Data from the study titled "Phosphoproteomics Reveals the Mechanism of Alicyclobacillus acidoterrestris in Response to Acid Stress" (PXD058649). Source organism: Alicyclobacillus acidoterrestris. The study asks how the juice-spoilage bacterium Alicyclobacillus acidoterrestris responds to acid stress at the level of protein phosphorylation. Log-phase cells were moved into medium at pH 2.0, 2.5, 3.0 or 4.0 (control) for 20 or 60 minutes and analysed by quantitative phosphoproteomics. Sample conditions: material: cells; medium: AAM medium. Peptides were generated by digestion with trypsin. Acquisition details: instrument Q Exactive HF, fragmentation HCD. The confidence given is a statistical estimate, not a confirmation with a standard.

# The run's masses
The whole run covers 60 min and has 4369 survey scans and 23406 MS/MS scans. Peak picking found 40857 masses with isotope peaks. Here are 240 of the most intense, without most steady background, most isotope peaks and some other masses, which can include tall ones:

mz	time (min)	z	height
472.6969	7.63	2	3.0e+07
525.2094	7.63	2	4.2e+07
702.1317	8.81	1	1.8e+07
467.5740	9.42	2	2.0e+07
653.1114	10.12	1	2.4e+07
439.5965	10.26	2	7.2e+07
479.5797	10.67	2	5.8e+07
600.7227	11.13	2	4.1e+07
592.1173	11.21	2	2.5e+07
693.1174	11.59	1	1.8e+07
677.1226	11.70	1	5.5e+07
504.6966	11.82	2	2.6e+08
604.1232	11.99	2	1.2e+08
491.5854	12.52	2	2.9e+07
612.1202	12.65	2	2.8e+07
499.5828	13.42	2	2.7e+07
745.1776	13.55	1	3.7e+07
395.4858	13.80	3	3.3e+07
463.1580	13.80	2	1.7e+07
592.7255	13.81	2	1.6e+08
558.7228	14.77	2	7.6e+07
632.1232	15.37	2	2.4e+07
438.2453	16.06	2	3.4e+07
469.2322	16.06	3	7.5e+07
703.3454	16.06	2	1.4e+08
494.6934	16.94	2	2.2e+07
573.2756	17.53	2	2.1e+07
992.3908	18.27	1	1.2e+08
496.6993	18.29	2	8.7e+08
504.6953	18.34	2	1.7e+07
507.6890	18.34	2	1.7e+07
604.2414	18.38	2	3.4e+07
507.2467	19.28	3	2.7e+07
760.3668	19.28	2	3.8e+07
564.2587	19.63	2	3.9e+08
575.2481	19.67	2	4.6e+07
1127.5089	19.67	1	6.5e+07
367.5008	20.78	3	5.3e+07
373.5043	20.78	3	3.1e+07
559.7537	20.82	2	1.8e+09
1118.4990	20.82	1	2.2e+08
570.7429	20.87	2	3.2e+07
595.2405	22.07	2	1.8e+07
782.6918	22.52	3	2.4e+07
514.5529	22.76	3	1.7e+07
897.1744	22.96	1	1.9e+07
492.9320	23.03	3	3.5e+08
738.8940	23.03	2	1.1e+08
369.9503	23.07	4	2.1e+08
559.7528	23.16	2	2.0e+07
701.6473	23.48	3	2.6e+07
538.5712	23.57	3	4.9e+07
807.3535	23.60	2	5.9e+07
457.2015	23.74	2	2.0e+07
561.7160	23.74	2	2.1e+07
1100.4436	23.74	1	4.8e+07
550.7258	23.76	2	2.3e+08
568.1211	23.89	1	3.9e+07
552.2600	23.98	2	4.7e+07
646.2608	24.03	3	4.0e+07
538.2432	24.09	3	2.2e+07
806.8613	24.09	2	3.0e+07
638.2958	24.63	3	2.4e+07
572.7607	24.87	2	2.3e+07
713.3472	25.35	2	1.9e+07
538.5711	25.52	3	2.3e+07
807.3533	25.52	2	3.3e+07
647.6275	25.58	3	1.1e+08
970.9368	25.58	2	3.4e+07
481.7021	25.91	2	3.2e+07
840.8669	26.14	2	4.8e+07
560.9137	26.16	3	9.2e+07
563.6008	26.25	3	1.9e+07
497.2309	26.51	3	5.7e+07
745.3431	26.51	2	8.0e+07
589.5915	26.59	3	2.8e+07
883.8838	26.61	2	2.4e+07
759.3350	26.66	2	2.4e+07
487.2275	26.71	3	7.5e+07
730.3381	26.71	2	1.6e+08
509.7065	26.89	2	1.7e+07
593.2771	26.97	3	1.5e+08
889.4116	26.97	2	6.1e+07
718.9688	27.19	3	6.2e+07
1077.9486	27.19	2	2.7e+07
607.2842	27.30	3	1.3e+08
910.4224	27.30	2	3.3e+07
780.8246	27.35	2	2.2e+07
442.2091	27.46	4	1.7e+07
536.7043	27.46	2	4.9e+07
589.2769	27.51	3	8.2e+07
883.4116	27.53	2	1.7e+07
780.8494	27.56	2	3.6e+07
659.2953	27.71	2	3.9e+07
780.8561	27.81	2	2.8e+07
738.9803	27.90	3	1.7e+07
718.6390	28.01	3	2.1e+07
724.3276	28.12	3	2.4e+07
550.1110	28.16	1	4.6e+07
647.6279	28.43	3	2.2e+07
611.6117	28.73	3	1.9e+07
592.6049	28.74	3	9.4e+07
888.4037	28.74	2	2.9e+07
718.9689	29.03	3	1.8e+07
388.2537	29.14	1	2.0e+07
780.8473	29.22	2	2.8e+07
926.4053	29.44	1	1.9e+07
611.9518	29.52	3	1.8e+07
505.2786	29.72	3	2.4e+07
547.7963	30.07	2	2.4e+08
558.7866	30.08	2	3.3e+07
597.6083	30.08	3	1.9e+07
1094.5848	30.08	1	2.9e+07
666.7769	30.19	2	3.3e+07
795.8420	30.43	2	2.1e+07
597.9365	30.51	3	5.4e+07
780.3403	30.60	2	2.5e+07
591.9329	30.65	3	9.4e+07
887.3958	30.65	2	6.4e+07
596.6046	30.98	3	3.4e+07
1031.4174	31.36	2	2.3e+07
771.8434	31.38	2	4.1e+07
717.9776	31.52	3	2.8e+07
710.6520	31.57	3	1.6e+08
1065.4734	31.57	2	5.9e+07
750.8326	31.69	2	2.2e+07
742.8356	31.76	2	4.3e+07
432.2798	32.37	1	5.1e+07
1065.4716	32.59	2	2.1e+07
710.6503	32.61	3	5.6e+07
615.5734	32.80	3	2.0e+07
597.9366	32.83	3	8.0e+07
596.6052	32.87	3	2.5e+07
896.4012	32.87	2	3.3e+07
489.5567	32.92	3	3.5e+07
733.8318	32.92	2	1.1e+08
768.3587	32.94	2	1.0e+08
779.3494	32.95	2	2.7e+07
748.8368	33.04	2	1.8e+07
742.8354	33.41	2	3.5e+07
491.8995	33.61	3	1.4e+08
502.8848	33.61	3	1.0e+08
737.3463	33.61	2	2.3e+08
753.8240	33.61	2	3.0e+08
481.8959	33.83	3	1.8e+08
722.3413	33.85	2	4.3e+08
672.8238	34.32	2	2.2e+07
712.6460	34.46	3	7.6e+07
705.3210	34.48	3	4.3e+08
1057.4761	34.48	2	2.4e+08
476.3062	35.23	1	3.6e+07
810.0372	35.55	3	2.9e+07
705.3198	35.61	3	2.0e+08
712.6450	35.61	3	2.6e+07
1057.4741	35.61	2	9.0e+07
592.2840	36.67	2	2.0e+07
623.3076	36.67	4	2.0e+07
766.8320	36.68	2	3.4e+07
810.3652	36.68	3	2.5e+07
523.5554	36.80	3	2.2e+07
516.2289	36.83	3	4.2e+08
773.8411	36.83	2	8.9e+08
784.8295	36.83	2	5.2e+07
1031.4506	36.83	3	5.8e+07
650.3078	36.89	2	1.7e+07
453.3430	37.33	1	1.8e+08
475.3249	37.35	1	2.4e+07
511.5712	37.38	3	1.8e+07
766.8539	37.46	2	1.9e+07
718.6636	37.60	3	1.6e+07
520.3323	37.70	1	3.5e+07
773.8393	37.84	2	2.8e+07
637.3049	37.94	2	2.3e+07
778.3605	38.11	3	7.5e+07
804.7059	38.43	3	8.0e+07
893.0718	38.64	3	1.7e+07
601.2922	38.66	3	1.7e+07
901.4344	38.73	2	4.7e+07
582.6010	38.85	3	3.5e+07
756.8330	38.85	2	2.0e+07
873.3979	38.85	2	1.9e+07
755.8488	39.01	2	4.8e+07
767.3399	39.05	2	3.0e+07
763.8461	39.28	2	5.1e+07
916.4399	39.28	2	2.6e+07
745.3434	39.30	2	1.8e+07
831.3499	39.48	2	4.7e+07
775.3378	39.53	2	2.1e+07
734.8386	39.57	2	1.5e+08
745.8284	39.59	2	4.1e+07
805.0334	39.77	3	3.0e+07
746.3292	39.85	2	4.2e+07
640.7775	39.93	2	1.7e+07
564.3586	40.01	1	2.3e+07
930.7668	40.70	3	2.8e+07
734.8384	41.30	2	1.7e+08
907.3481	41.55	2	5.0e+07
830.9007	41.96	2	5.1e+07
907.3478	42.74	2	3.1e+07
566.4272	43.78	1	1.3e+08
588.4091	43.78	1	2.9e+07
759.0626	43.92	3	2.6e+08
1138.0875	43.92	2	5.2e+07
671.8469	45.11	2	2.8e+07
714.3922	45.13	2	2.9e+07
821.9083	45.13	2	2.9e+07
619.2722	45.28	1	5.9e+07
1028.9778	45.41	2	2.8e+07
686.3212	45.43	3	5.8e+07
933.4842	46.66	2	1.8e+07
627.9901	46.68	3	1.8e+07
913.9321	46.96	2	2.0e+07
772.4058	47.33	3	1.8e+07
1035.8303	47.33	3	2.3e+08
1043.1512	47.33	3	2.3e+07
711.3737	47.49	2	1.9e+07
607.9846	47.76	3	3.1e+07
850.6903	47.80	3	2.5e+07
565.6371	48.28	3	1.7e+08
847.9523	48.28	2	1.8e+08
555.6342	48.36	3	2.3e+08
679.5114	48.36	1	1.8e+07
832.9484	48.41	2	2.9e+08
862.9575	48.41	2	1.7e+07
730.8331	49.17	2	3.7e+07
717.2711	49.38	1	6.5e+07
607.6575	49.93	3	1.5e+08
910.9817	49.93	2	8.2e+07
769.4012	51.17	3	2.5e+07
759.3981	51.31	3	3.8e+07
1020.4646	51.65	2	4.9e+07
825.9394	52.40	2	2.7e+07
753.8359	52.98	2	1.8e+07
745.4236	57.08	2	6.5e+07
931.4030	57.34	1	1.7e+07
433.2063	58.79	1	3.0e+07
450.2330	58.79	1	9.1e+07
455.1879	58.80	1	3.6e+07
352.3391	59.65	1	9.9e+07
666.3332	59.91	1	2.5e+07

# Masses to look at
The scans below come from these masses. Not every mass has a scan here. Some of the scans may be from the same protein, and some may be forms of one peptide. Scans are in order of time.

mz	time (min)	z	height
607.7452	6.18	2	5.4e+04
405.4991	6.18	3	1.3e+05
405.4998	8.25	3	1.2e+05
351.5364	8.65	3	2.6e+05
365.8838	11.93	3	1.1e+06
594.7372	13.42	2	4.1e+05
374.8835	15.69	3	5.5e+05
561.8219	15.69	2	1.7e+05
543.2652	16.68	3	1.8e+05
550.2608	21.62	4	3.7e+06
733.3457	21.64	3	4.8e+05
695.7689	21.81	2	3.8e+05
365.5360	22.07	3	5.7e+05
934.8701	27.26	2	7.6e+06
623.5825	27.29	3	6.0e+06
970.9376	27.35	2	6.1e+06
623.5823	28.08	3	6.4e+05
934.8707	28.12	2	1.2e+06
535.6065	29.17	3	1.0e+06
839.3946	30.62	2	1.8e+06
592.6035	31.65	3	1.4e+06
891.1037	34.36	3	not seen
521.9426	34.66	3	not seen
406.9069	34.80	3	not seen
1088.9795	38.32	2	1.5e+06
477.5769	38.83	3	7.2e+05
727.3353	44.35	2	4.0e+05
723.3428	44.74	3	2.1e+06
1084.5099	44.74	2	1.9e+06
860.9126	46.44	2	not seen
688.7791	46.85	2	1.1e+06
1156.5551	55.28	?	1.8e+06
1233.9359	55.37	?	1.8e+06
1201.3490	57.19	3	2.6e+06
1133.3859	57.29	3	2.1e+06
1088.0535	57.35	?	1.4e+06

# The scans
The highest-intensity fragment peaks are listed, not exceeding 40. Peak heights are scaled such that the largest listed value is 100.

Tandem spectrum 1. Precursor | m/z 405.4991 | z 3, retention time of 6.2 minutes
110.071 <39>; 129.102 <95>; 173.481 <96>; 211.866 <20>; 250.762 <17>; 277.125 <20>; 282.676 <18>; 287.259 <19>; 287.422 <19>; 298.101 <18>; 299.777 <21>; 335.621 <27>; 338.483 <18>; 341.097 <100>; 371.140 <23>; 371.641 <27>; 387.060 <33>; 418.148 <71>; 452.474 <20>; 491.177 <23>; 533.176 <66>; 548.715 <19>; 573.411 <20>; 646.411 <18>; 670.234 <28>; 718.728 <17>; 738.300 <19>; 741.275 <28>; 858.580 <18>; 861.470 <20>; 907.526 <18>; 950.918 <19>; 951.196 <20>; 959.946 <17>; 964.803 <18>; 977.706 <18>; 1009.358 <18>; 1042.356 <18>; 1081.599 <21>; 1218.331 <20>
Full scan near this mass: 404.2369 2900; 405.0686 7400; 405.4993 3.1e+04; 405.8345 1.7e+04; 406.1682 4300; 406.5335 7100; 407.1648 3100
Ion assignments: 418.148 y2, 533.176 y3, 670.234 y4, 335.621 y4++, 741.275 y5, 371.140 y5++, 491.177 y7-H2O++, 110.071 imm. H
Best match: SKEEAHDY[Phospho]R 98%
Source protein: Aspartyl/glutamyl-tRNA(Asn/Gln) amidotransferase subunit B (gatB, T0D023)

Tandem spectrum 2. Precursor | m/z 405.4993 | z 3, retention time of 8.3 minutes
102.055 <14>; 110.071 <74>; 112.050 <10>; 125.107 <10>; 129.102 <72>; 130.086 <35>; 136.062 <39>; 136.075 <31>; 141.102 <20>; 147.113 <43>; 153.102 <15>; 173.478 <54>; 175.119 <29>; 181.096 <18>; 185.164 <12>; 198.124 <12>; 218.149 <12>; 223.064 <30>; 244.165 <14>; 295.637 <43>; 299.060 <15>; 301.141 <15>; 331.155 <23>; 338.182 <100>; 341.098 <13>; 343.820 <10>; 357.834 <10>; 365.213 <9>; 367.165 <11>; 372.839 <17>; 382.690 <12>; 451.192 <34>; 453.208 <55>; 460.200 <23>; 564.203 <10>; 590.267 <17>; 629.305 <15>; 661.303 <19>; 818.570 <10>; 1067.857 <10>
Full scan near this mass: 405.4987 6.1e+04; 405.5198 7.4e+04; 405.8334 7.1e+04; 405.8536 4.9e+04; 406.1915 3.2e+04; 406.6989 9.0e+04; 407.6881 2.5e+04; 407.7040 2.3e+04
Ion assignments: 175.119 y1, 338.182 y2, 453.208 y3, 590.267 y4, 295.637 y4++, 661.303 y5, 331.155 y5++, 460.200 y7++, 451.192 y7-H2O++, 198.124 b2-H3PO4, 372.839 prec-H3PO4+++, 102.055 imm. E, 110.071 imm. H, 136.075 imm. Y
Best match: S[Phospho]KEEAHDYR 99%
Source protein: Aspartyl/glutamyl-tRNA(Asn/Gln) amidotransferase subunit B (gatB, T0D023)

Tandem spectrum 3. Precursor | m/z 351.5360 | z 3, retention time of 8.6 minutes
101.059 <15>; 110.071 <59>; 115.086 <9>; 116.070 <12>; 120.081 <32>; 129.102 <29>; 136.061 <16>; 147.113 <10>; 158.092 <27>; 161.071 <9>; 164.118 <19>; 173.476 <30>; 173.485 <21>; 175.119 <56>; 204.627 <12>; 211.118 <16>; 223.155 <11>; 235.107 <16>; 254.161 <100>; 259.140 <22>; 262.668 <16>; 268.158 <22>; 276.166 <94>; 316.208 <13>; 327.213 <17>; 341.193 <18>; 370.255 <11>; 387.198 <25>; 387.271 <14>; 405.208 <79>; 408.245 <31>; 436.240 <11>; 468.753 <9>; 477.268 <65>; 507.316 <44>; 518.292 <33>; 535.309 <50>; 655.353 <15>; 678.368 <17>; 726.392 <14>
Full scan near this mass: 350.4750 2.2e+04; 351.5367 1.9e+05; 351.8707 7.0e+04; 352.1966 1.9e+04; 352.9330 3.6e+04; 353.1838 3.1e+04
Ion assignments: 175.119 y1, 276.166 y2, 405.208 y3, 518.292 y4, 655.353 y5, 726.392 y6, 477.268 y8++, 327.213 b3, 535.309 b5, 268.158 b5++, 158.092 y1-NH3, 259.140 y2-NH3, 387.198 y3-H2O, 468.753 y8-NH3++, 507.316 a5, 436.240 ARAH internal, 110.071 imm. H
Best match: VARAHIETR 99%
Source protein: Elongation factor P (efp, T0DHD1)

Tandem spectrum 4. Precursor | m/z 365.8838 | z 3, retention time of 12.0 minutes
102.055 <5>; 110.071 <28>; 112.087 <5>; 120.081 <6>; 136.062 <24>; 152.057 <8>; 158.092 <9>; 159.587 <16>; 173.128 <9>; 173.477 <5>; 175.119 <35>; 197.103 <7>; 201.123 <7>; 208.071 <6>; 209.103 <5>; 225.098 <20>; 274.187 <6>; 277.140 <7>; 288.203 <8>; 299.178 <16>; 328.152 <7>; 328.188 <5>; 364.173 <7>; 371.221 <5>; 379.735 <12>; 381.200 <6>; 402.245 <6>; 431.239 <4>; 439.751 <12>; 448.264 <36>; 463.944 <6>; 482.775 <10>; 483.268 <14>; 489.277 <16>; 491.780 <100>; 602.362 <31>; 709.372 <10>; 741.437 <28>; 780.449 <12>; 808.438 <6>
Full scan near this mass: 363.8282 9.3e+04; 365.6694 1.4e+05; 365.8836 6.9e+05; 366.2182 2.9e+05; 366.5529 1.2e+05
Ion assignments: 175.119 y1, 274.187 y2, 402.245 y3, 489.277 y4, 602.362 y5, 379.735 y6++, 448.264 y7++, 299.178 y7+++, 491.780 y8++, 328.188 y8+++, 201.123 b2, 158.092 y1-NH3, 741.437 y6-NH3, 371.221 y6-NH3++, 439.751 y7-NH3++, 482.775 y8-H2O++, 483.268 y8-NH3++, 173.128 a2, 197.103 SH-CO internal, 225.098 SH internal, 381.200 SHR internal, 110.071 imm. H, 112.087 imm. R-NH3
Best match: LSHRLSQVR 99%
Source protein: S-adenosylmethionine synthase (metK, T0BRG5)

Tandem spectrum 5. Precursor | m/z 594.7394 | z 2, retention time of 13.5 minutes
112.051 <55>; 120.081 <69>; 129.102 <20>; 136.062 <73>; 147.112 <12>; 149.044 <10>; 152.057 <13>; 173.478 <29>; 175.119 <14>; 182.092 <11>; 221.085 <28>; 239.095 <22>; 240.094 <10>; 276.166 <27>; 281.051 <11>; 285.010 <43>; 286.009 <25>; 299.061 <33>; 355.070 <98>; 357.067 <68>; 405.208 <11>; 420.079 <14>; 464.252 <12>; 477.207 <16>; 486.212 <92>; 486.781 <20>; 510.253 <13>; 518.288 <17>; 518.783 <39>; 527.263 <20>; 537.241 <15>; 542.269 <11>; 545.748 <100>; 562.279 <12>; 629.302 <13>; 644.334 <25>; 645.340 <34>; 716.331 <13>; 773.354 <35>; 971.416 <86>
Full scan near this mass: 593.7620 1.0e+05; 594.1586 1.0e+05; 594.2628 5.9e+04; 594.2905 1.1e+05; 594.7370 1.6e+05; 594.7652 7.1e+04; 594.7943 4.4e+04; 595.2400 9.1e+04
Ion assignments: 175.119 y1, 276.166 y2, 405.208 y3, 542.269 y4, 629.302 y5, 716.331 y6, 773.354 y7, 545.748 prec-H3PO4++, 120.081 imm. F
Best match: FS[Phospho]TGSSHETR 65%; alternatively FST[Phospho]GSSHETR 35%
Positional isomers that this scan does not fully resolve.
Source protein: Kynurenine formamidase (K1I37_19470, T0BS67)

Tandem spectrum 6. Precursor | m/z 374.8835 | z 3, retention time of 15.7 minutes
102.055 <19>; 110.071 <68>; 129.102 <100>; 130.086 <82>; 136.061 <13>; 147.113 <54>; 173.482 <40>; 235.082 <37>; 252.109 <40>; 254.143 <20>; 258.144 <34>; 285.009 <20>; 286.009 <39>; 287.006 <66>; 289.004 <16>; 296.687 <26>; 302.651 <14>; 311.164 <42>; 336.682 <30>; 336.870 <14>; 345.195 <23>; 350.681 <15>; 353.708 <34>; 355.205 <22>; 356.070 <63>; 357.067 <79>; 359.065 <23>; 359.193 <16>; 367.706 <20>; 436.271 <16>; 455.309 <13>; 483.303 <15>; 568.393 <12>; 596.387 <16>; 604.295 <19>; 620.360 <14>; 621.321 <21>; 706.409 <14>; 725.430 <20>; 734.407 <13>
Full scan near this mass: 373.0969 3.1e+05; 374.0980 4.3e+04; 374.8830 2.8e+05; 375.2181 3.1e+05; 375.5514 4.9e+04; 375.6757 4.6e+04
Ion assignments: 147.113 y1, 436.271 y7++, 336.870 y8+++, 252.109 b2, 254.143 b4++, 621.321 b5, 311.164 b5++, 734.407 b6, 367.706 b6++, 129.102 y1-H2O, 130.086 y1-NH3, 258.144 y2-H2O, 235.082 b2-NH3, 604.295 b5-NH3, 302.651 b5-NH3++, 359.193 b6-NH3++, 706.409 a6, 483.303 VRNI internal, 102.055 imm. E, 110.071 imm. H
Best match: NHVRNILEK 99%
Source protein: Response regulator transcription factor (K1I37_10640, T0CKL1)

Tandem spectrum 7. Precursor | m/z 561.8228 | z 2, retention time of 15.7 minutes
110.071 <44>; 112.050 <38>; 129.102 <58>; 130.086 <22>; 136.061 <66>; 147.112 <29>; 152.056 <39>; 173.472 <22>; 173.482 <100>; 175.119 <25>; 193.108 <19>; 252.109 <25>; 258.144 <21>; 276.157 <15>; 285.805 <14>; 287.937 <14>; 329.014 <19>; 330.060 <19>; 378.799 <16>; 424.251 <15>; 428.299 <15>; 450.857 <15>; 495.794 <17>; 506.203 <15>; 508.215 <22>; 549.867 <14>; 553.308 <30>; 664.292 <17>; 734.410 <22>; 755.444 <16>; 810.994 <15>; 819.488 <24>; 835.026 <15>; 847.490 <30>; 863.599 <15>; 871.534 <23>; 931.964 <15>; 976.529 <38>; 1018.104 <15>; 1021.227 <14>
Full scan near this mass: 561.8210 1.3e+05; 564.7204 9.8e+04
Same neutral mass as scan 6, at another charge and at about the same time. Shared peaks include scan 6's b2, b6 and y1.
Ion assignments: 147.112 y1, 276.157 y2, 871.534 y7, 252.109 b2, 734.410 b6, 847.490 b7, 424.251 b7++, 976.529 b8, 129.102 y1-H2O, 130.086 y1-NH3, 258.144 y2-H2O, 755.444 y6-NH3, 495.794 y8-H2O++, 553.308 prec-NH3++, 110.071 imm. H
Best match: NHVRNILEK 95%
Source protein: Response regulator transcription factor (K1I37_10640, T0CKL1)

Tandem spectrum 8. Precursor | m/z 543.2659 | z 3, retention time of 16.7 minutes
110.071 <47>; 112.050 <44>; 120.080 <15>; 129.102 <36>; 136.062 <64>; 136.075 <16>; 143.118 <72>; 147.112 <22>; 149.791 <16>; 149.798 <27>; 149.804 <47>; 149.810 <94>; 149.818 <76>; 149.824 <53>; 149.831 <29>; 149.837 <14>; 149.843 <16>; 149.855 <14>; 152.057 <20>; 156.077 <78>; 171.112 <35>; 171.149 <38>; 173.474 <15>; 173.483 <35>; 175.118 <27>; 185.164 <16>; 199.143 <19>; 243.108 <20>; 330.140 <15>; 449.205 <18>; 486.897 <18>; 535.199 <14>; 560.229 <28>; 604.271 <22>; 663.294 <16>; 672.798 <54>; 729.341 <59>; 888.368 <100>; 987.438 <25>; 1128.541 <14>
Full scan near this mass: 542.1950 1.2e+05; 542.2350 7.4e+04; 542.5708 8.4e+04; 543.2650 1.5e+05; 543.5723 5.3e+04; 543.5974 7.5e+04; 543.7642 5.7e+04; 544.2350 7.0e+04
Ion assignments: 156.077 y1, 243.108 y2, 330.140 y3, 560.229 y5, 604.271 y10++, 672.798 y11++, 729.341 y12++, 171.112 b2, 143.118 a2, 110.071 imm. H, 120.080 imm. F
Best match: AVIHREQSFTESSH 99%
Source protein: histidine kinase (K1I37_20325, T0C932)

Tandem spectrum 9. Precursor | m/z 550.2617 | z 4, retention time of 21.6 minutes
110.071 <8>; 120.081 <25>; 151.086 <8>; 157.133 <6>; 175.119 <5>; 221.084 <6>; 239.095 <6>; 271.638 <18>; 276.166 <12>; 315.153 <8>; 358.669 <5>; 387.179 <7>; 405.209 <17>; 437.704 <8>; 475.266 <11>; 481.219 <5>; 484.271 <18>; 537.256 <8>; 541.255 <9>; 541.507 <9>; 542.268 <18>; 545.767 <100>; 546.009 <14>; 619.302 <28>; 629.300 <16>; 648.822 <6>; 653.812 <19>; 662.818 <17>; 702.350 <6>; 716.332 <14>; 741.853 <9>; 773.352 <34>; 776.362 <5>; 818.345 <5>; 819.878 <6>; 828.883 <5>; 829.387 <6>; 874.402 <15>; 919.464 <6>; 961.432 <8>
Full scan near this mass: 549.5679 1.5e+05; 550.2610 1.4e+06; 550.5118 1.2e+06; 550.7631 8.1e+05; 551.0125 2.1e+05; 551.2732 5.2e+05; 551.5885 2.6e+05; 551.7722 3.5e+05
Ion assignments: 175.119 y1, 276.166 y2, 405.209 y3, 542.268 y4, 271.638 y4++, 629.300 y5, 315.153 y5++, 716.332 y6, 358.669 y6++, 773.352 y7, 387.179 y7++, 874.402 y8, 437.704 y8++, 961.432 y9, 481.219 y9++, 545.767 b9++, 619.302 b10++, 662.818 b11++, 741.853 b13++, 828.883 b15++, 537.256 b9-NH3++, 653.812 b11-H2O++, 776.362 b14-H2O++, 819.878 b15-H2O++, 546.009 prec-NH3++++, 110.071 imm. H, 120.081 imm. F, 829.387 b15++ isotope
Best match: RPRFETTSDFSTGSSHETR 99%
Source protein: Kynurenine formamidase (K1I37_19470, T0BS67)

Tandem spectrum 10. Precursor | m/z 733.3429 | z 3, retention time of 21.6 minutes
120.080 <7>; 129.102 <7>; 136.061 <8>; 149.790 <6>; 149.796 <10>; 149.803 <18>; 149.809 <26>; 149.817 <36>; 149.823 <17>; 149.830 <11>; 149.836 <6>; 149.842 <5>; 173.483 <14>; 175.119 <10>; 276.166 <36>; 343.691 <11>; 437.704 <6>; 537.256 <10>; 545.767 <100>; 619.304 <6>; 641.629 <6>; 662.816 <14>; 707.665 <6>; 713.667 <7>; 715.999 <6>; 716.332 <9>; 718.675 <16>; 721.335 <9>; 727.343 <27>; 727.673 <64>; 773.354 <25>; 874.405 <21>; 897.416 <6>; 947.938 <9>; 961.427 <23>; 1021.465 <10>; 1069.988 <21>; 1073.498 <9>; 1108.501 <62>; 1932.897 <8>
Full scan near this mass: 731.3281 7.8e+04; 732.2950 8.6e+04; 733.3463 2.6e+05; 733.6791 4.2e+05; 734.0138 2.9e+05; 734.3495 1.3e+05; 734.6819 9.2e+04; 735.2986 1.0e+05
Same neutral mass as scan 9, in a different charge state and at about the same time. Recurring here: scan 9's b11++, y1, y2, y6, y7, y8, y8++ and y9.
Ion assignments: 175.119 y1, 276.166 y2, 716.332 y6, 773.354 y7, 874.405 y8, 437.704 y8++, 961.427 y9, 1108.501 y10, 1021.465 y18++, 343.691 b5++, 545.767 b9++, 619.304 b10++, 662.816 b11++, 897.416 b16++, 1073.498 b9-NH3, 537.256 b9-NH3++, 727.343 prec-H2O+++, 727.673 prec-NH3+++, 120.080 imm. F
Best match: RPRFETTSDFSTGSSHETR 99%
Source protein: Kynurenine formamidase (K1I37_19470, T0BS67)

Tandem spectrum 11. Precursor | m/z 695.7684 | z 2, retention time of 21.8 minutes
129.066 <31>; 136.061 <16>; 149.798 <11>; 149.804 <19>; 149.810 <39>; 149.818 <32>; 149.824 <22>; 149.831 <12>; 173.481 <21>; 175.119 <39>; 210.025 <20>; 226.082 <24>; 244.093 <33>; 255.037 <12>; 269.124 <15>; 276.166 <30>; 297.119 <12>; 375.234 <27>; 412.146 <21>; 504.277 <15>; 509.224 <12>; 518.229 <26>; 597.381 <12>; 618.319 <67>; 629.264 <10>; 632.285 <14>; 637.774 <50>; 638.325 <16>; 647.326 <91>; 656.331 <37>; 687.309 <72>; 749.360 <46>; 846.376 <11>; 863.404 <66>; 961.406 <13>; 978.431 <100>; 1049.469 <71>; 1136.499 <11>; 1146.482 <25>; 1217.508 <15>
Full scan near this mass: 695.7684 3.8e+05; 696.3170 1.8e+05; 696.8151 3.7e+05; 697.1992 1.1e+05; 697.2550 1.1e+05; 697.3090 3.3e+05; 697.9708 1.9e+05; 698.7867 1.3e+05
Ion assignments: 175.119 y1, 276.166 y2, 375.234 y3, 504.277 y4, 618.319 y5, 749.360 y6, 863.404 y7, 978.431 y8, 1049.469 y9, 1136.499 y10, 255.037 b2, 846.376 y7-NH3, 961.406 y8-NH3, 244.093 b3-H3PO4
Best match: SS[Phospho]SADNMNEVTR 65%; alternatively S[Phospho]SSADNMNEVTR 30%
Positional isomers that this scan does not fully resolve.
Source protein: UPF0122 protein K1I37_09515 (K1I37_09515, A0A9E7D195)

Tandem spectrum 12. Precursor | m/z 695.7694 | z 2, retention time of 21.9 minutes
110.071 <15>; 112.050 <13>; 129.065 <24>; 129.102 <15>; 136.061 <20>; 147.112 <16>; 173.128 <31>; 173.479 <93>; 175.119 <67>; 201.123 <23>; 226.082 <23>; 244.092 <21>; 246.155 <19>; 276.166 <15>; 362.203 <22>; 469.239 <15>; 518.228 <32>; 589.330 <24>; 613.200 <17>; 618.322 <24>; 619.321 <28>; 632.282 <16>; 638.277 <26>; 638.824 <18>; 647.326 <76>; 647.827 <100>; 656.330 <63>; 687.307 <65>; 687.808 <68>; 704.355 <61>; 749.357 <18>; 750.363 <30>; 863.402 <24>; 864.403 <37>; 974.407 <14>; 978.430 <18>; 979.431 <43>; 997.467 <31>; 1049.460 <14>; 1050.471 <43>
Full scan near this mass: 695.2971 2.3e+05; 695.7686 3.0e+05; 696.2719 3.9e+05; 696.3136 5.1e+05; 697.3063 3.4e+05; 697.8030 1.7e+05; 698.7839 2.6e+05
Ion assignments: 175.119 y1, 276.166 y2, 618.322 y5, 749.357 y6, 863.402 y7, 978.430 y8, 1049.460 y9, 244.092 b3-H3PO4
Best match: S[Phospho]SSADNMNEVTR 45%; alternatively SS[Phospho]SADNMNEVTR 30%; alternatively SSS[Phospho]ADNMNEVTR 25%
Positional isomers that this scan does not fully resolve.
Source protein: UPF0122 protein K1I37_09515 (K1I37_09515, A0A9E7D195)

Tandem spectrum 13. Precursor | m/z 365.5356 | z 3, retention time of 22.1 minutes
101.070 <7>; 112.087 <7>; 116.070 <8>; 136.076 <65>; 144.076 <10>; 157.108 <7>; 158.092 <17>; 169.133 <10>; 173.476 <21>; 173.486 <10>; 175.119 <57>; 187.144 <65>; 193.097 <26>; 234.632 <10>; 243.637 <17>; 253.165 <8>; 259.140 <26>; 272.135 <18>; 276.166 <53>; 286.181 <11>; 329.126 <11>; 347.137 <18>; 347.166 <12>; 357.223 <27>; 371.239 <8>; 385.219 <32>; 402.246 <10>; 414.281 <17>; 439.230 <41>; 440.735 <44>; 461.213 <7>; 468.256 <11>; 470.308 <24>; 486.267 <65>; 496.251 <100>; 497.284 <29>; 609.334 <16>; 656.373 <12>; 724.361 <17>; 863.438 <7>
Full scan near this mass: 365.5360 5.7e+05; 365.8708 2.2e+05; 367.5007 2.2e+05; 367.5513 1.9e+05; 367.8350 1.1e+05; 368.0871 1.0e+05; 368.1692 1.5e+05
Ion assignments: 175.119 y1, 276.166 y2, 439.230 y3, 496.251 y4, 609.334 y5, 724.361 y6, 440.735 y7++, 371.239 b3, 486.267 b4, 243.637 b4++, 656.373 b6, 157.108 y1-H2O, 158.092 y1-NH3, 259.140 y2-NH3, 863.438 y7-NH3, 468.256 b4-H2O, 234.632 b4-H2O++, 187.144 a2, 272.135 RD internal, 385.219 IRD internal, 112.087 imm. R-NH3, 136.076 imm. Y
Best match: TIRDIGYTR 99%
Source protein: S-adenosylmethionine synthase (metK, T0BRG5)

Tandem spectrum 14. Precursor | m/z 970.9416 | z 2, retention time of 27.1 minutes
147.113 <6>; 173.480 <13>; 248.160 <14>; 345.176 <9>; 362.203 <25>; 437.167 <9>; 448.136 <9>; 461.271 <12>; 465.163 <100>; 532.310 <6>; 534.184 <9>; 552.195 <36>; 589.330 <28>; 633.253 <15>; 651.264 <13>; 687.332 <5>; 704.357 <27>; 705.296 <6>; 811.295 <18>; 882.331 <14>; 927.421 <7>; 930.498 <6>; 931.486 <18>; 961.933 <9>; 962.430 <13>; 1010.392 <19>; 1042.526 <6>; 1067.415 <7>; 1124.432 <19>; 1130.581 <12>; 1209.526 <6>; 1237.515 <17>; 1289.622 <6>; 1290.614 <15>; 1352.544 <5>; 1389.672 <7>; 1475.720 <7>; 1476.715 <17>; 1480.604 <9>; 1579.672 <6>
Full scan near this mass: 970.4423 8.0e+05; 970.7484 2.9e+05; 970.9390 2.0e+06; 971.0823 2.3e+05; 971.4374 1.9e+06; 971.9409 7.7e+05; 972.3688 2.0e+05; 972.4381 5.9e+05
Ion assignments: 147.113 y1, 248.160 y2, 362.203 y3, 461.271 y4, 927.421 y8, 345.176 y3-NH3, 961.933 prec-H2O++, 962.430 prec-NH3++
Best match: YRVVEVTS[Phospho]M[Oxidation]SMTVNTK 45%; alternatively YRVVEVT[Phospho]SM[Oxidation]SMTVNTK 30%; alternatively YRVVEVTSM[Oxidation]S[Phospho]MTVNTK 5%; alternatively anything else 20%
Positional isomers that this scan does not fully resolve.
Source protein: Metallophosphoesterase (K1I37_05650, T0C978), if the peptide is right

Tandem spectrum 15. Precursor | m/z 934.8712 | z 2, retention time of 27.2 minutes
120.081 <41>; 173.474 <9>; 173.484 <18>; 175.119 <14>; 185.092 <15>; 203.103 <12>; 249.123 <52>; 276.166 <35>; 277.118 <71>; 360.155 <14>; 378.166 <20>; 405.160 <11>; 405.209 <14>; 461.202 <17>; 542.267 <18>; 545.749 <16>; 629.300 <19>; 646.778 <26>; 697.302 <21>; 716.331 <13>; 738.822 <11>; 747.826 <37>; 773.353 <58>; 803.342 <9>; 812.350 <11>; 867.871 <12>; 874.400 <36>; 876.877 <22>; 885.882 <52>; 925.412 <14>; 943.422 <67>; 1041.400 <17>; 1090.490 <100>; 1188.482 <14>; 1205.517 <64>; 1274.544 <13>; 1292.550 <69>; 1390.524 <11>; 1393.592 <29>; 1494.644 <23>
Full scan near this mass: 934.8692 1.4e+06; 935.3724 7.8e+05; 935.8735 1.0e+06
Compared with scan 10, the neutral mass is about 329.28 Da lighter. Shared peaks include scan 10's y1, y2, y6, y7 and y8.
Ion assignments: 175.119 y1, 276.166 y2, 405.209 y3, 542.267 y4, 629.300 y5, 716.331 y6, 773.353 y7, 874.400 y8, 1041.400 y9, 1390.524 y12, 277.118 b2, 378.166 b3, 943.422 y9-H3PO4, 1090.490 y10-H3PO4, 545.749 y10-H3PO4++, 1205.517 y11-H3PO4, 1292.550 y12-H3PO4, 646.778 y12-H3PO4++, 1393.592 y13-H3PO4, 697.302 y13-H3PO4++, 1494.644 y14-H3PO4, 747.826 y14-H3PO4++, 812.350 y15-H3PO4++, 360.155 b3-H2O, 461.202 b4-H2O, 249.123 a2, 885.882 prec-H3PO4++, 185.092 TT-H2O internal, 203.103 TT internal, 405.160 TTSD internal, 120.081 imm. F
Best match: FETTSDFS[Phospho]TGSSHETR 95%
Source protein: Kynurenine formamidase (K1I37_19470, T0BS67)

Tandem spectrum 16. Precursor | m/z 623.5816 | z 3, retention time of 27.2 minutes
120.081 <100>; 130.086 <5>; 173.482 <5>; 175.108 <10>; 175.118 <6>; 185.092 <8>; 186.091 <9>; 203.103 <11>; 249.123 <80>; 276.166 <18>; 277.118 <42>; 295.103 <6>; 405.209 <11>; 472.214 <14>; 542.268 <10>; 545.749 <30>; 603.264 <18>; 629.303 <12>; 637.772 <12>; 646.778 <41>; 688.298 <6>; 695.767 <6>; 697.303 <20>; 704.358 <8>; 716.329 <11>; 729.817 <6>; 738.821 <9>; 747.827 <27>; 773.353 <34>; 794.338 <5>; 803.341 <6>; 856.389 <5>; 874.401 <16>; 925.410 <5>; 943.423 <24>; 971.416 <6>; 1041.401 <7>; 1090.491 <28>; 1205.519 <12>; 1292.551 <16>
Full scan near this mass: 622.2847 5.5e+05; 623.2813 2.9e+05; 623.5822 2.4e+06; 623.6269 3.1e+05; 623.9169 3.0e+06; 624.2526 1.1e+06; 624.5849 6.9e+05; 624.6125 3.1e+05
Same neutral mass as scan 15, at another charge and at about the same time. Shared peaks include that scan's y2, y3, y4, y5, y6, y7, y8 and y9.
Ion assignments: 175.118 y1, 276.166 y2, 405.209 y3, 542.268 y4, 629.303 y5, 716.329 y6, 773.353 y7, 874.401 y8, 1041.401 y9, 695.767 y12++, 277.118 b2, 856.389 y8-H2O, 943.423 y9-H3PO4, 472.214 y9-H3PO4++, 1090.491 y10-H3PO4, 545.749 y10-H3PO4++, 1205.519 y11-H3PO4, 603.264 y11-H3PO4++, 1292.551 y12-H3PO4, 646.778 y12-H3PO4++, 697.303 y13-H3PO4++, 747.827 y14-H3PO4++, 249.123 a2, 175.108 TT-CO internal, 185.092 TT-H2O internal, 203.103 TT internal, 120.081 imm. F
Best match: FETTSDFS[Phospho]TGSSHETR 90%; alternatively FETTSDFST[Phospho]GSSHETR 10%
Positional isomers that this scan does not fully resolve.
Source protein: Kynurenine formamidase (K1I37_19470, T0BS67)

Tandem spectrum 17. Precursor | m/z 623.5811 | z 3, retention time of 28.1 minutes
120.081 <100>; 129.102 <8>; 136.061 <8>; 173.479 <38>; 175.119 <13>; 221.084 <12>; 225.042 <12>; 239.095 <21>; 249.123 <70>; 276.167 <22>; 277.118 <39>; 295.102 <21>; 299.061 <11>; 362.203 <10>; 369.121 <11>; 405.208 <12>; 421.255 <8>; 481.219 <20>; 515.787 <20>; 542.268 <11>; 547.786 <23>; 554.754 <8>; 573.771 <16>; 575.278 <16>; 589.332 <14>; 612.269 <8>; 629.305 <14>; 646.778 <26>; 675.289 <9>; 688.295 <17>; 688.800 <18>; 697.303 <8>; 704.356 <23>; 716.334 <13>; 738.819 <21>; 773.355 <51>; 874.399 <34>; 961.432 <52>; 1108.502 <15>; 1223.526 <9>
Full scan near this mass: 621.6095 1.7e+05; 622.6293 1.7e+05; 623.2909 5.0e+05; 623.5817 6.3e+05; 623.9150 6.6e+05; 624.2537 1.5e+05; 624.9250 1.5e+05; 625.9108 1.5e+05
The same precursor as scan 16. A modification may sit on another residue here, which would move the fragments between the two sites. Shared peaks include scan 16's y1, y2, y3, y4, y5, y6, y7 and y8.
Ion assignments: 175.119 y1, 276.167 y2, 405.208 y3, 542.268 y4, 629.305 y5, 716.334 y6, 773.355 y7, 874.399 y8, 961.432 y9, 481.219 y9++, 1108.502 y10, 554.754 y10++, 1223.526 y11, 612.269 y11++, 277.118 b2, 646.778 y12-H3PO4++, 697.303 y13-H3PO4++, 249.123 a2, 120.081 imm. F
Best match: FETTS[Phospho]DFSTGSSHETR 90%; alternatively FETT[Phospho]SDFSTGSSHETR 5%
Positional isomers that this scan does not fully resolve.
Source protein: Kynurenine formamidase (K1I37_19470, T0BS67)

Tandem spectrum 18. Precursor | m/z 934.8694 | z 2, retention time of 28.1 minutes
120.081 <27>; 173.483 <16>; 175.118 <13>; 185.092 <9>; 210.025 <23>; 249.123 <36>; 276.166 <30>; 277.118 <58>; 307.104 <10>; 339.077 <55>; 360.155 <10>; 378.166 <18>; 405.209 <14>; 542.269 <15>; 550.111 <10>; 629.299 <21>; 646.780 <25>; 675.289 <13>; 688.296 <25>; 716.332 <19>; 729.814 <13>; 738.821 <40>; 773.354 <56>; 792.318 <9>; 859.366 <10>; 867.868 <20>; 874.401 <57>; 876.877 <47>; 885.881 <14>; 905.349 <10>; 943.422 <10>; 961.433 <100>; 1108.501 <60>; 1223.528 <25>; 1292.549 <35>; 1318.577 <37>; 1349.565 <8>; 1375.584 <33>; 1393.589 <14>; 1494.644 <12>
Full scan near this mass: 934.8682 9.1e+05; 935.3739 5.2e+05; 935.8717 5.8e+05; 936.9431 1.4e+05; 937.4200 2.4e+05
The same neutral mass as scan 16, in a different charge state. A modification may sit on another residue here, which would move the fragments between the two sites. Recurring here: that scan's y1, y2, y3, y4, y5, y6, y7 and y8.
Ion assignments: 175.118 y1, 276.166 y2, 405.209 y3, 542.269 y4, 629.299 y5, 716.332 y6, 773.354 y7, 874.401 y8, 961.433 y9, 1108.501 y10, 1223.528 y11, 277.118 b2, 378.166 b3, 943.422 y9-H2O, 1292.549 y12-H3PO4, 646.780 y12-H3PO4++, 1393.589 y13-H3PO4, 1494.644 y14-H3PO4, 360.155 b3-H2O, 249.123 a2, 885.881 prec-H3PO4++, 120.081 imm. F
Best match: FETTS[Phospho]DFSTGSSHETR 99%
Source protein: Kynurenine formamidase (K1I37_19470, T0BS67)

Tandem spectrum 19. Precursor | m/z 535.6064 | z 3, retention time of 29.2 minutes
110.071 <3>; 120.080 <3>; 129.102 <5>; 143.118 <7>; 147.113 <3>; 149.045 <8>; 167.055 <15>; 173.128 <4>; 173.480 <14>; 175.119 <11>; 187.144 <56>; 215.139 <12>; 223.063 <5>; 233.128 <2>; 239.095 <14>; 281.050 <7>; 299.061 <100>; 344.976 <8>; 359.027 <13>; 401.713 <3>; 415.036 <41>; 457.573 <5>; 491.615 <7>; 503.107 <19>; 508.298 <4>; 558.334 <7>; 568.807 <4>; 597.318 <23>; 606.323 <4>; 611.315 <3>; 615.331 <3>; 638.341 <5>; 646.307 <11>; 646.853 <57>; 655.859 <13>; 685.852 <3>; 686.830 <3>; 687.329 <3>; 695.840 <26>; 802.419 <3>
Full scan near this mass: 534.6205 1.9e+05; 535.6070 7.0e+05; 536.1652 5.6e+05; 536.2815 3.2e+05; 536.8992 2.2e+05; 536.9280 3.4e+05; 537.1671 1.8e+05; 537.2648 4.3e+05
Ion assignments: 175.119 y1, 508.298 y4, 646.307 y10++, 695.840 y11++, 215.139 b2, 568.807 y9-H3PO4++, 597.318 y10-H3PO4++, 646.853 y11-H3PO4++, 686.830 y11-H2O++, 687.329 y11-NH3++, 187.144 a2, 110.071 imm. H, 120.080 imm. F
Best match: TIVGFQT[Phospho]RNPVHR 90%
Source protein: Sulfate adenylyltransferase (sat, A0A9E6ZUM4)

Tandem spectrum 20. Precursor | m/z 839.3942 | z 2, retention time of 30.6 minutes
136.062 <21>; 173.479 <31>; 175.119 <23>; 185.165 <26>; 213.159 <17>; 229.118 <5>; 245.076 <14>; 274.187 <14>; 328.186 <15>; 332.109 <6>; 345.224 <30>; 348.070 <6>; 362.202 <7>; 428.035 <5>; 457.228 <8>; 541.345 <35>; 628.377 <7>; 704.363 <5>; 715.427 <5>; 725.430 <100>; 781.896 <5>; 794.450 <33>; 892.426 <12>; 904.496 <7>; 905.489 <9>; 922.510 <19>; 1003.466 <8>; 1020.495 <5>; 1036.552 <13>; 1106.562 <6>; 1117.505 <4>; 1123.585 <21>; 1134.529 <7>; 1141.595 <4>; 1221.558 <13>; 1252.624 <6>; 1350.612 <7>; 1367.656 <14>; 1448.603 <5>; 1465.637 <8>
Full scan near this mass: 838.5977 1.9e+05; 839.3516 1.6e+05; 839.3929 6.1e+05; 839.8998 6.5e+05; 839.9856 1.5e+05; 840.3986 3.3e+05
Ion assignments: 175.119 y1, 274.187 y2, 345.224 y3, 541.345 y5, 628.377 y6, 725.430 y7, 892.426 y8, 1020.495 y9, 1134.529 y10, 1221.558 y11, 1350.612 y12, 1465.637 y13, 213.159 b2, 328.186 b3, 457.228 b4, 794.450 y8-H3PO4, 922.510 y9-H3PO4, 1003.466 y9-NH3, 1036.552 y10-H3PO4, 1117.505 y10-NH3, 1123.585 y11-H3PO4, 1252.624 y12-H3PO4, 1367.656 y13-H3PO4, 1448.603 y13-NH3, 185.165 a2, 229.118 LD internal, 245.076 DE internal, 332.109 DES internal
Best match: VLDESNQS[Phospho]PSPVAVR 99%
Source protein: O-methyltransferase (K1I37_04885, A0A9E6ZHQ9)

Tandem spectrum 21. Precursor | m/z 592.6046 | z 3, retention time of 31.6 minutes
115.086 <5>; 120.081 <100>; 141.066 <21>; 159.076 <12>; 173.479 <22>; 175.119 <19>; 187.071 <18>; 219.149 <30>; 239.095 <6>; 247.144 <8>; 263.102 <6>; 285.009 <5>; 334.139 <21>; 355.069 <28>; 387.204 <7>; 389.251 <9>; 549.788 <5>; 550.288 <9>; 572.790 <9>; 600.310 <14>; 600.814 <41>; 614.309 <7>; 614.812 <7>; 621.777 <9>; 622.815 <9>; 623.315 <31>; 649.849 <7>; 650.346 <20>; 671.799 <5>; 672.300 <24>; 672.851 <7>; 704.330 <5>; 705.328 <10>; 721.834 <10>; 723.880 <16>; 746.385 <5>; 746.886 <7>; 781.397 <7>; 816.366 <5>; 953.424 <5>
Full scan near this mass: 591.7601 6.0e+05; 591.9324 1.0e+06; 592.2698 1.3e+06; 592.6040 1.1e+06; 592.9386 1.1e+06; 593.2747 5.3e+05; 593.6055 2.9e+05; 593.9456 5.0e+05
Ion assignments: no assignments
Best match: unassigned

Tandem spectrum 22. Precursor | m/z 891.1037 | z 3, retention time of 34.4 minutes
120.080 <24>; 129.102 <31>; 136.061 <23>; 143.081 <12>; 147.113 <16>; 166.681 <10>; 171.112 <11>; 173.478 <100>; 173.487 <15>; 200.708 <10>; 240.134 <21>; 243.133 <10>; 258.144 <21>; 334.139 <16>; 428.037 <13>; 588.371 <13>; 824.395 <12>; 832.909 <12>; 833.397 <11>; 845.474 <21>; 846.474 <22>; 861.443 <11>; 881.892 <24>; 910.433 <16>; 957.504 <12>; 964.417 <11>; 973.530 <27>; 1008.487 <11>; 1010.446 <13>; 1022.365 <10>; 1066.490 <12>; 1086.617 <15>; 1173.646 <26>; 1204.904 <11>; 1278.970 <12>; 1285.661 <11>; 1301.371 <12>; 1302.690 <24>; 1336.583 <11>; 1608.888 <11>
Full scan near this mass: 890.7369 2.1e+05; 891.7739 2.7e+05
Ion assignments: 147.113 y1, 588.371 y5, 845.474 y7, 973.530 y8, 1086.617 y9, 1173.646 y10, 1302.690 y11, 129.102 y1-H2O, 1285.661 y11-NH3, 846.474 y7 isotope
Best match: MAKPKS[Phospho]STTEQVESLQQENTILK isolated at M+1 25%; alternatively MAKPKSS[Phospho]TTEQVESLQQENTILK isolated at M+1 25%; alternatively MAKPKSSTT[Phospho]EQVESLQQENTILK isolated at M+1 20%; alternatively MAKPKSST[Phospho]TEQVESLQQENTILK isolated at M+1 20%
Positional isomers that this scan does not fully resolve.
Source protein: IS66 family transposase (K1I37_02450, A0A9E7CYT2)

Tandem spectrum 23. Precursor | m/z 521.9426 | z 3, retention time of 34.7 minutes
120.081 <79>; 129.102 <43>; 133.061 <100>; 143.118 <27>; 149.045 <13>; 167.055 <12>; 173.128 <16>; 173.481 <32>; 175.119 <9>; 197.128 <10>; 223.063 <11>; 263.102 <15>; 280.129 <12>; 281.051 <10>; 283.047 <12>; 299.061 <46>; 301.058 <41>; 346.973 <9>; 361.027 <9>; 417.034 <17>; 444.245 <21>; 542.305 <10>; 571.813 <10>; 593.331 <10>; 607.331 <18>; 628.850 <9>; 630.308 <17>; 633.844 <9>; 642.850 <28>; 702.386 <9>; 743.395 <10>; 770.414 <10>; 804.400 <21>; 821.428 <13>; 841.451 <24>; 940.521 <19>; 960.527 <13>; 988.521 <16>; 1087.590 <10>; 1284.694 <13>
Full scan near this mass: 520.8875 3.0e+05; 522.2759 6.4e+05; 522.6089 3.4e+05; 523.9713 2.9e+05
Ion assignments: 133.061 y1, 280.129 y2, 821.428 y8, 444.245 b4, 630.308 b6, 743.395 b7, 571.813 b11++, 607.331 b12++, 1284.694 b13, 642.850 b13++, 263.102 y2-NH3, 804.400 y8-NH3, 988.521 y10-NH3, 633.844 b13-H2O++, 120.081 imm. F
Best match: TDKVDALTARAAAFN 99%
Source protein: S-adenosylmethionine synthase (metK, T0BRG5)

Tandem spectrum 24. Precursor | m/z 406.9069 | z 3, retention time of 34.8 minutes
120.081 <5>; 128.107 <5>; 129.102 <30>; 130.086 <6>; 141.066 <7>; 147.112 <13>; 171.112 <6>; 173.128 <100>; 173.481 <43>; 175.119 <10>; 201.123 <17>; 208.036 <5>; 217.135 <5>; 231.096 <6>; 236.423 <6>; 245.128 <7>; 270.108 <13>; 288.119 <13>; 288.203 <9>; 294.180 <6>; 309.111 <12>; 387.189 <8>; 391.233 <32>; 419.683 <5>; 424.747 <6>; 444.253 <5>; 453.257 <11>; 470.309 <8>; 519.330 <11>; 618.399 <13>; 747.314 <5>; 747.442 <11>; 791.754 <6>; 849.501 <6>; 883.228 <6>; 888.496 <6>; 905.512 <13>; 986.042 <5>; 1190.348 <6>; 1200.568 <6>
Ion assignments: 147.112 y1, 294.180 y2, 391.233 y3, 519.330 y4, 618.399 y5, 747.442 y6, 424.747 y7++, 905.512 y8, 453.257 y8++, 201.123 b2, 129.102 y1-H2O, 130.086 y1-NH3, 444.253 y8-H2O++, 173.128 a2, 171.112 IG internal, 217.135 PF-CO internal, 231.096 TE internal, 245.128 PF internal, 270.108 GTE-H2O internal, 288.119 GTE internal, 387.189 GTEV internal, 120.081 imm. F
Best match: SLIGTEVKPFK 99%
Source protein: Alkyl hydroperoxide reductase C (ahpC, T0CIG8)

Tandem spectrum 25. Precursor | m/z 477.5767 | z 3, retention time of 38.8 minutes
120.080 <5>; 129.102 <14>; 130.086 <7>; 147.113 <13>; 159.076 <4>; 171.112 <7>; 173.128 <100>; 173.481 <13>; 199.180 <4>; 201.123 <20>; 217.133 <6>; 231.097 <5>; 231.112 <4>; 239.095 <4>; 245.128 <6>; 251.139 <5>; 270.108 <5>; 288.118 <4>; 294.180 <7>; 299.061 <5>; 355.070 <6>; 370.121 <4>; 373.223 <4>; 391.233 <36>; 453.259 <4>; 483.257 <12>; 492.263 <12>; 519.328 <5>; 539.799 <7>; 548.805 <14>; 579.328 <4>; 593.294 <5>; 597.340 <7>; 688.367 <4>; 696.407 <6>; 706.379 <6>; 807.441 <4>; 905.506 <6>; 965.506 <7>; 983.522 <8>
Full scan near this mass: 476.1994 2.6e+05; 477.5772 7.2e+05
Ion assignments: 147.113 y1, 294.180 y2, 391.233 y3, 519.328 y4, 905.506 y8, 453.259 y8++, 129.102 y1-H2O, 130.086 y1-NH3, 373.223 y3-H2O, 270.108 GTE-H2O internal, 288.118 GTE internal, 120.080 imm. F
Best match: MS[Phospho]LIGTEVKPFK isolated at M+1 90%
Source protein: Alkyl hydroperoxide reductase C (ahpC, T0CIG8)

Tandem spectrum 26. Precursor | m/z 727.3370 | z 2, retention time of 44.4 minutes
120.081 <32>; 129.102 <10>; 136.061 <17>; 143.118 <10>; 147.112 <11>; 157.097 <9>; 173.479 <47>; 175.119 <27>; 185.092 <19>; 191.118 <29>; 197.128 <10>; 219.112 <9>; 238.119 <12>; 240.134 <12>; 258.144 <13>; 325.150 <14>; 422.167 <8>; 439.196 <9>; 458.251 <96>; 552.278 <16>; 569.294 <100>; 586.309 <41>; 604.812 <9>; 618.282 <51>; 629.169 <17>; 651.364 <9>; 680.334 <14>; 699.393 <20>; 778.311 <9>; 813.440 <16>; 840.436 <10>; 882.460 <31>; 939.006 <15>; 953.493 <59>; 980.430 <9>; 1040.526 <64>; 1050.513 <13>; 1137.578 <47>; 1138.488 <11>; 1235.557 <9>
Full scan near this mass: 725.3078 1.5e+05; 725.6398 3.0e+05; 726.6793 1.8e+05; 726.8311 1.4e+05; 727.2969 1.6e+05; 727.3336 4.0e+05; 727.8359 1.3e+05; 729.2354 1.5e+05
Ion assignments: 175.119 y1, 458.251 y3, 586.309 y4, 699.393 y5, 813.440 y6, 980.430 y7, 1235.557 y10, 618.282 y10++, 219.112 b2, 882.460 y7-H3PO4, 953.493 y8-H3PO4, 1040.526 y9-H3PO4, 1137.578 y10-H3PO4, 604.812 y11-H3PO4++, 191.118 a2, 157.097 PS-CO internal, 185.092 PS internal, 120.081 imm. F
Best match: FAPSAS[Phospho]NIQPWR 99%
Source protein: Nitroreductase family protein (K1I37_19605, T0BHB3)

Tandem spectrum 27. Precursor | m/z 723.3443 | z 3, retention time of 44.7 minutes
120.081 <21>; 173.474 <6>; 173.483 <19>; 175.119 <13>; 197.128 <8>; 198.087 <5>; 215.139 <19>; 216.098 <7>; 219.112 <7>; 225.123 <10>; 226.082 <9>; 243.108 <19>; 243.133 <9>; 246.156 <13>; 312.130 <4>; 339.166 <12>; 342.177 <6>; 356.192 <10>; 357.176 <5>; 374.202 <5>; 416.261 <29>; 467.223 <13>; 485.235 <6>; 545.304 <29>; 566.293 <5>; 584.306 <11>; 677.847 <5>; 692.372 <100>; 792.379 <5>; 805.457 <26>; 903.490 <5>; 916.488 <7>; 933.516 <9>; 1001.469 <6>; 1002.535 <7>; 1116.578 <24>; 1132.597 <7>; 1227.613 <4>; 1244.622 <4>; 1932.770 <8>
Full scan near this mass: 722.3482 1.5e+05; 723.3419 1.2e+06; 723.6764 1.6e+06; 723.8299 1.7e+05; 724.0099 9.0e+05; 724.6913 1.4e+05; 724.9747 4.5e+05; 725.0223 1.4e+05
Ion assignments: 175.119 y1, 246.156 y2, 416.261 y4, 545.304 y5, 692.372 y6, 805.457 y7, 933.516 y8, 243.133 b2, 357.176 b3, 485.235 b4, 584.306 b5, 916.488 y8-NH3, 1002.535 y9-H3PO4, 1116.578 y10-H3PO4, 225.123 b2-H2O, 339.166 b3-H2O, 467.223 b4-H2O, 566.293 b5-H2O, 215.139 a2, 243.108 NQ internal, 342.177 NQV internal, 356.192 LNQ internal, 120.081 imm. F
Best match: ELNQVNQQNS[Phospho]QIFEGIAR 99%
Source protein: HAMP domain-containing methyl-accepting chemotaxis protein (K1I37_19285, T0C0D7)

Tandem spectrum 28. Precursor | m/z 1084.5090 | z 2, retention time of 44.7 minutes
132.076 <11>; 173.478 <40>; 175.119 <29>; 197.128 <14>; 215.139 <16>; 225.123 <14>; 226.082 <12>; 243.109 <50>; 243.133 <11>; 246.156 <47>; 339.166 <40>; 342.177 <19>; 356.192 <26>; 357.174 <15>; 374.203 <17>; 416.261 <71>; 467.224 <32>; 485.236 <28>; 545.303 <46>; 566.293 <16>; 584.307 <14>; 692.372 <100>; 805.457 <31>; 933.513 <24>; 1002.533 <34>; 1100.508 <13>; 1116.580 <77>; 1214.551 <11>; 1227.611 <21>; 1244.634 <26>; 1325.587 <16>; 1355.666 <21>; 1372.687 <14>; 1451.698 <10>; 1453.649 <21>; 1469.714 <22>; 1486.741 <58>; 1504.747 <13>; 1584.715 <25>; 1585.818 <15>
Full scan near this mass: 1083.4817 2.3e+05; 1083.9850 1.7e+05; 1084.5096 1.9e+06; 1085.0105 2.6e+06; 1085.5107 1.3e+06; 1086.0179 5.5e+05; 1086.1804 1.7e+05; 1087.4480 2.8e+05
The same neutral mass as scan 27, in a different charge state and at about the same time. Shared peaks include that scan's b5, y1, y2, y4, y5, y6, y7 and y8.
Ion assignments: 175.119 y1, 246.156 y2, 416.261 y4, 545.303 y5, 692.372 y6, 805.457 y7, 933.513 y8, 1100.508 y9, 1214.551 y10, 1584.715 y13, 243.133 b2, 357.174 b3, 485.236 b4, 584.307 b5, 1002.533 y9-H3PO4, 1116.580 y10-H3PO4, 1244.634 y11-H3PO4, 1325.587 y11-NH3, 1372.687 y12-H3PO4, 1453.649 y12-NH3, 1486.741 y13-H3PO4, 1585.818 y14-H3PO4, 225.123 b2-H2O, 339.166 b3-H2O, 467.224 b4-H2O, 566.293 b5-H2O, 215.139 a2, 243.109 NQ internal, 342.177 NQV internal, 356.192 LNQ internal
Best match: ELNQVNQQNS[Phospho]QIFEGIAR 99%
Source protein: HAMP domain-containing methyl-accepting chemotaxis protein (K1I37_19285, T0C0D7)

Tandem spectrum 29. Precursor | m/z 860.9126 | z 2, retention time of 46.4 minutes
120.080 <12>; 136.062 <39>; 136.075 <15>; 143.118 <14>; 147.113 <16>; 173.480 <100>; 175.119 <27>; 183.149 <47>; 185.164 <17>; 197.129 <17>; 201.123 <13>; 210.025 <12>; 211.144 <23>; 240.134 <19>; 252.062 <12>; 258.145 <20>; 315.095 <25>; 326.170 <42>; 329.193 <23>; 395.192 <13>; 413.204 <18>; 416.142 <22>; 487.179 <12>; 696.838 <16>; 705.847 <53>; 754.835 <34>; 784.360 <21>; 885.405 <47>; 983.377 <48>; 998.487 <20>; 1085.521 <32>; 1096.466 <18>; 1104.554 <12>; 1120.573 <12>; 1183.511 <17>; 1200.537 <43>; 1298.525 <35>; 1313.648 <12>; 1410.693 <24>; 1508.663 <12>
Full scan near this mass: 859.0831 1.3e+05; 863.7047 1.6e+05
Ion assignments: 175.119 y1, 329.193 y3, 983.377 y8, 1096.466 y9, 1298.525 y11, 1508.663 y13, 754.835 y13++, 784.360 y7-H3PO4, 885.405 y8-H3PO4, 998.487 y9-H3PO4, 1085.521 y10-H3PO4, 1200.537 y11-H3PO4, 1410.693 y13-H3PO4, 705.847 y13-H3PO4++, 185.164 a2, 183.149 LP-CO internal, 201.123 SL internal, 211.144 LP internal, 326.170 PLD internal, 413.204 PLDS internal
Best match: VLPLDSLTDEQT[Phospho]GPR 98%
Source protein: ATP synthase gamma chain (atpG, T0BXQ0)

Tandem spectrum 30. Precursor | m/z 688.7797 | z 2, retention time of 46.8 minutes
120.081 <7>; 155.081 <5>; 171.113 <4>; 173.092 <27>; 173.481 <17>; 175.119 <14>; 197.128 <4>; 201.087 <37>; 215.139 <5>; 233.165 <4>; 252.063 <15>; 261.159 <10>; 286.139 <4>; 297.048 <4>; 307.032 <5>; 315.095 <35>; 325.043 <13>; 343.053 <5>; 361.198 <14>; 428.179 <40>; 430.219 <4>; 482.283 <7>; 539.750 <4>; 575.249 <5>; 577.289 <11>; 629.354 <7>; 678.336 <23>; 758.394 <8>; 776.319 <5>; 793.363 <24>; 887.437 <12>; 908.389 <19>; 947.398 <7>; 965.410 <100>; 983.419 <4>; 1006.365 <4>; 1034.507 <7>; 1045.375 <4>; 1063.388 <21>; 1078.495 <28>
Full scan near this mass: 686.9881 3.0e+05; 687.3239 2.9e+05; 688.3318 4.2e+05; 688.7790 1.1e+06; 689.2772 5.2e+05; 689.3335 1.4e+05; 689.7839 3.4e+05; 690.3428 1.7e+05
Ion assignments: 175.119 y1, 361.198 y2, 776.319 y5, 1006.365 y7, 1063.388 y8, 201.087 b2, 430.219 y3-H3PO4, 577.289 y4-H3PO4, 678.336 y5-H3PO4, 793.363 y6-H3PO4, 908.389 y7-H3PO4, 965.410 y8-H3PO4, 1045.375 y8-H2O, 1078.495 y9-H3PO4, 539.750 y9-H3PO4++, 173.092 a2, 171.113 IG internal, 286.139 IGD internal, 120.081 imm. F
Best match: AEIGDDTFS[Phospho]WR 98%
Source protein: Probable nicotinate-nucleotide adenylyltransferase (nadD, A0A9E6ZEG2)

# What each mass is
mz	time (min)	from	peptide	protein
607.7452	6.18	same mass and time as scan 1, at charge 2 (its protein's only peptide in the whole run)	SKEEAHDY[Phospho]R	gatB (rests on one peptide)
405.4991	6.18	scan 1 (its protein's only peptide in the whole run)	SKEEAHDY[Phospho]R	gatB (rests on one peptide)
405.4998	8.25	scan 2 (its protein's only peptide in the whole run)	S[Phospho]KEEAHDYR	gatB (rests on one peptide)
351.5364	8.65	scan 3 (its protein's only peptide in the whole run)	VARAHIETR	efp (rests on one peptide)
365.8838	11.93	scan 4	LSHRLSQVR	metK
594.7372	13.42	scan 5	FS[Phospho]TGSSHETR (site uncertain)	Kynurenine formamidase (T0BS67)
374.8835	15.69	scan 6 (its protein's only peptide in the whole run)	NHVRNILEK	Response regulator transcription factor (T0CKL1) (rests on one peptide)
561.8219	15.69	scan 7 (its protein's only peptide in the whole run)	NHVRNILEK	Response regulator transcription factor (T0CKL1) (rests on one peptide)
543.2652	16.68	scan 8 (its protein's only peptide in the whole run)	AVIHREQSFTESSH	histidine kinase (T0C932) (rests on one peptide)
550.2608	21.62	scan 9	RPRFETTSDFSTGSSHETR	Kynurenine formamidase (T0BS67)
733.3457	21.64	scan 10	RPRFETTSDFSTGSSHETR	Kynurenine formamidase (T0BS67)
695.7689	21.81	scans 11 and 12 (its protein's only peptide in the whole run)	SS[Phospho]SADNMNEVTR (site uncertain)	UPF0122 protein K1I37_09515 (A0A9E7D195) (rests on one peptide)
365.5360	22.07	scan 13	TIRDIGYTR	metK
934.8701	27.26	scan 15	FETTSDFS[Phospho]TGSSHETR	Kynurenine formamidase (T0BS67)
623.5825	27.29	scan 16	FETTSDFS[Phospho]TGSSHETR (site uncertain)	Kynurenine formamidase (T0BS67)
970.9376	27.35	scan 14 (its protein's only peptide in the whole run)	YRVVEVTS[Phospho]M[Oxidation]SMTVNTK (only a guess)	Metallophosphoesterase (T0C978), if the peptide is right (rests on one peptide)
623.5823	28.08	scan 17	FETTS[Phospho]DFSTGSSHETR (site uncertain)	Kynurenine formamidase (T0BS67)
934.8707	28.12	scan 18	FETTS[Phospho]DFSTGSSHETR	Kynurenine formamidase (T0BS67)
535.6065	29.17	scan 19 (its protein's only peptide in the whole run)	TIVGFQT[Phospho]RNPVHR	sat (rests on one peptide)
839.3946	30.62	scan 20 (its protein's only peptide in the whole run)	VLDESNQS[Phospho]PSPVAVR	O-methyltransferase (A0A9E6ZHQ9) (rests on one peptide)
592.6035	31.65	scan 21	not assigned	-
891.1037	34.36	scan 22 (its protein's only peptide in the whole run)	MAKPKS[Phospho]STTEQVESLQQENTILK isolated at M+1 (site uncertain)	IS66 family transposase (A0A9E7CYT2) (rests on one peptide)
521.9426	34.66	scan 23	TDKVDALTARAAAFN	metK
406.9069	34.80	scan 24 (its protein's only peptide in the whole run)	SLIGTEVKPFK	ahpC (rests on one peptide)
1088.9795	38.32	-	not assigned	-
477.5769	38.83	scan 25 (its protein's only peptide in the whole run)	MS[Phospho]LIGTEVKPFK isolated at M+1	ahpC (rests on one peptide)
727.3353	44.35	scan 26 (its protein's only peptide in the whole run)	FAPSAS[Phospho]NIQPWR	Nitroreductase family protein (T0BHB3) (rests on one peptide)
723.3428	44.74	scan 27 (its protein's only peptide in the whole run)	ELNQVNQQNS[Phospho]QIFEGIAR	HAMP domain-containing methyl-accepting chemotaxis protein (T0C0D7) (rests on one peptide)
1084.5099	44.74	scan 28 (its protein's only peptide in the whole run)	ELNQVNQQNS[Phospho]QIFEGIAR	HAMP domain-containing methyl-accepting chemotaxis protein (T0C0D7) (rests on one peptide)
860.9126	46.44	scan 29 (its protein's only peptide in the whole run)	VLPLDSLTDEQT[Phospho]GPR	atpG (rests on one peptide)
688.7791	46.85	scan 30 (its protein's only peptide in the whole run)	AEIGDDTFS[Phospho]WR	nadD (rests on one peptide)
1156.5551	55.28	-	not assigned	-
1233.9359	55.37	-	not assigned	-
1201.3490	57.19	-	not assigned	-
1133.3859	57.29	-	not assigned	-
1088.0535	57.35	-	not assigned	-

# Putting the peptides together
- Scans 4, 13 and 23: 3 peptides of S-adenosylmethionine synthase (metK, T0BRG5). These scans cover residues 73-81, 155-163 and 383-397 of its 397 residues.
- Scans 5, 9, 10, 15, 16, 17 and 18: 3 peptides of Kynurenine formamidase (K1I37_19470, T0BS67). These scans cover residues 26-44 of its 213 residues.
- Scans 24 and 25: 2 peptides of Alkyl hydroperoxide reductase C (ahpC, T0CIG8). These scans cover residues 1-12 of its 187 residues.